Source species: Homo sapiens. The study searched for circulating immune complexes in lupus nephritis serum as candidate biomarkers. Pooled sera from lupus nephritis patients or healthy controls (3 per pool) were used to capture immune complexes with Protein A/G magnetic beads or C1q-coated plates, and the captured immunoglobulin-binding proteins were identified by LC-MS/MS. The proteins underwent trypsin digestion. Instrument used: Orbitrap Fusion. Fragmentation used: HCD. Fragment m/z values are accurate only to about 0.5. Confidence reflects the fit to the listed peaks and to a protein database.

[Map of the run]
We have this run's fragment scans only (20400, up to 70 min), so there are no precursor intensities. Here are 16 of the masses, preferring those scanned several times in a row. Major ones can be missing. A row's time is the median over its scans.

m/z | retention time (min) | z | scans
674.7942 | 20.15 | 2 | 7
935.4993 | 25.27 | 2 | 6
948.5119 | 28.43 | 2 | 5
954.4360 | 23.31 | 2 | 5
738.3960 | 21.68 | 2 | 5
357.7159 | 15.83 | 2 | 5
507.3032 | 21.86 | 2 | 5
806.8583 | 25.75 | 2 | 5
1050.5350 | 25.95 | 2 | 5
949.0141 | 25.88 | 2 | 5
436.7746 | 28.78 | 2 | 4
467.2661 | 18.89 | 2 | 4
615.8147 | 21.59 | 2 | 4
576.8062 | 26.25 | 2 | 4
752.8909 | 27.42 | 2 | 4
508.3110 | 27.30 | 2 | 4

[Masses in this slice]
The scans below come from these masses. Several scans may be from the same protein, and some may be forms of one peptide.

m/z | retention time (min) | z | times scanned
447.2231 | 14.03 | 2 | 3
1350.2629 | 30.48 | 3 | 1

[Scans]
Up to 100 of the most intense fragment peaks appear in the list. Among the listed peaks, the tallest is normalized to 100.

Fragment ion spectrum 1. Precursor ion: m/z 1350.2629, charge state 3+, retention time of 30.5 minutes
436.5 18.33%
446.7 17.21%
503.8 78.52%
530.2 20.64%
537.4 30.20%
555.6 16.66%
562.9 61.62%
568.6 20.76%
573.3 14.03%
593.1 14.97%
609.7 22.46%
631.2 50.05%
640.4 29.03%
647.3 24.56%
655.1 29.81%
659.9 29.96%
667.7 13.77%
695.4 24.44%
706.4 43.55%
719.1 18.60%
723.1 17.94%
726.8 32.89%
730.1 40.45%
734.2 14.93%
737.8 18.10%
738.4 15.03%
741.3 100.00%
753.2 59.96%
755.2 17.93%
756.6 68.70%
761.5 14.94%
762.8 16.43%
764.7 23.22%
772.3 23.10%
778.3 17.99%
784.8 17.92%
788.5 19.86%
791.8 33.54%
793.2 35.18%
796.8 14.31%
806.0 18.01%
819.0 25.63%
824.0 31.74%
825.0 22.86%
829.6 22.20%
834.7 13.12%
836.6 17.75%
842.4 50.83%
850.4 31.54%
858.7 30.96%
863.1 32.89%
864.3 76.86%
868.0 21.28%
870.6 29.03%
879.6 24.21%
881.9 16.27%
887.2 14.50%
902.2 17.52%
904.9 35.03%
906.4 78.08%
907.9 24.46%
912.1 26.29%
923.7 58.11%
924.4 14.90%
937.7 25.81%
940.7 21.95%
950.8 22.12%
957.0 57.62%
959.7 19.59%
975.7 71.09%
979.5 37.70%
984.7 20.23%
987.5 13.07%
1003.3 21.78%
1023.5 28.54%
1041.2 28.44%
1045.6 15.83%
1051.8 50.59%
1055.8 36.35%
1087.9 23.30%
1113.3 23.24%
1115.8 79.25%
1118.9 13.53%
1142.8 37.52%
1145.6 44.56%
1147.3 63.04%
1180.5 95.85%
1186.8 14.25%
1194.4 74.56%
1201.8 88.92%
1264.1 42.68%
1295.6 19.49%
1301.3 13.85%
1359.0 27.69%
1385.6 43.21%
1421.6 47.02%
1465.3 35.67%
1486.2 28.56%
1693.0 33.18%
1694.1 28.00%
Hits:
  TMEVLEGESC(+57.02)SFEC(+57.02)VLSHESASDPAMWTVGGKTVGSSS | uncertain
From: Isoform 3 of Obscurin (OBSCN, Q5VST9-3) (or a close relative), if the peptide is right
Peaks accounted for:
- y11, 979.5
- b31++, 1693.0
- y22+++, 726.8
- y6, 537.4
- y7-H2O, 647.3
- b19++, 1113.3
- y23+++, 764.7

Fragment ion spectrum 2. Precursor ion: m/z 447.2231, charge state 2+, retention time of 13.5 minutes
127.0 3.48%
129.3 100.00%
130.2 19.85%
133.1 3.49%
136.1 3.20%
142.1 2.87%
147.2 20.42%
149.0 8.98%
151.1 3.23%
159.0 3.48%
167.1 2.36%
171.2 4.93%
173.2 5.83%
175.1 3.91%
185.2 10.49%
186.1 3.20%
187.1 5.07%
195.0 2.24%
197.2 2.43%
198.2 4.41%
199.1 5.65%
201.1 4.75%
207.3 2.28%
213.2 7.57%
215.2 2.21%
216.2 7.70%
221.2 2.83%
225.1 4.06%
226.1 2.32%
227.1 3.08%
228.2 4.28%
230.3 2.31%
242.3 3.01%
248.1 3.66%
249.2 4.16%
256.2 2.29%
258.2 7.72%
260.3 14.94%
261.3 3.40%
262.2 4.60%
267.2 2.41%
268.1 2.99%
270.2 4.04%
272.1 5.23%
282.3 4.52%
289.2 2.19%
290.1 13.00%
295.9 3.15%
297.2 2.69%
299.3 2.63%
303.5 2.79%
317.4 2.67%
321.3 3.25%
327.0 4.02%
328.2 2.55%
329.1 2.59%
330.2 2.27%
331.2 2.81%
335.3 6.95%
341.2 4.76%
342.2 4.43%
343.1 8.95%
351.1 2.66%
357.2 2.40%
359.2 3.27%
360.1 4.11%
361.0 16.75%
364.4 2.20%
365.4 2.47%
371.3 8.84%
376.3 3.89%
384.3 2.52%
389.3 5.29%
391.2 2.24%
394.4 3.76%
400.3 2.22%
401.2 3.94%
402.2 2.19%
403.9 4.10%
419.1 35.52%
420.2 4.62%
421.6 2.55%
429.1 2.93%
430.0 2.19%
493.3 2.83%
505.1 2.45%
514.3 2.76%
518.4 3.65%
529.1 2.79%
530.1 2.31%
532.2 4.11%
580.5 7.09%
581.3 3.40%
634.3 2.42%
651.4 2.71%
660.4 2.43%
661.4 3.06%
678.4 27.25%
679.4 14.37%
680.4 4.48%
Hits:
  SKC(+57.02)EEIK | secure
Peaks accounted for:
- y5, 678.4
- y1, 147.2
- y2, 260.3
- y5 iso1, 679.4
- y3-H2O, 371.3
- b2, 216.2
- b2-NH3, 199.1
- y3, 389.3
- b3-NH3, 359.2
- y5-H2O, 660.4
- b5, 634.3

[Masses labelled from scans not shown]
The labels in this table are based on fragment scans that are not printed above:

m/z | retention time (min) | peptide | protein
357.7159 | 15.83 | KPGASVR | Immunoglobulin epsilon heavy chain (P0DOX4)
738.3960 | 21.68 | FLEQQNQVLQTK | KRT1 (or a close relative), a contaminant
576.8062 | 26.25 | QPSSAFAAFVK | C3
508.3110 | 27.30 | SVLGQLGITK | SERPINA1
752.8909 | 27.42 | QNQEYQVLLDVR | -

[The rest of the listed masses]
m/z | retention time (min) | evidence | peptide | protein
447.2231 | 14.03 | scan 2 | SKC(+57.02)EEIK | -
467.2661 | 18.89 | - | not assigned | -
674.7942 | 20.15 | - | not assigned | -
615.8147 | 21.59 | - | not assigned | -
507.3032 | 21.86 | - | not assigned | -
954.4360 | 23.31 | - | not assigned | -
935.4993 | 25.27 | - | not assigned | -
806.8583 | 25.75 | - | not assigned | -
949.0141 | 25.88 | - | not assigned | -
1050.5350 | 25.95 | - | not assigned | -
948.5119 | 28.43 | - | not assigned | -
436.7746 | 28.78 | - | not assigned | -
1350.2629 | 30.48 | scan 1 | TMEVLEGESC(+57.02)SFEC(+57.02)VLSHESASDPAMWTVGGKTVGSSS (only a guess) | OBSCN (or a close relative), if the peptide is right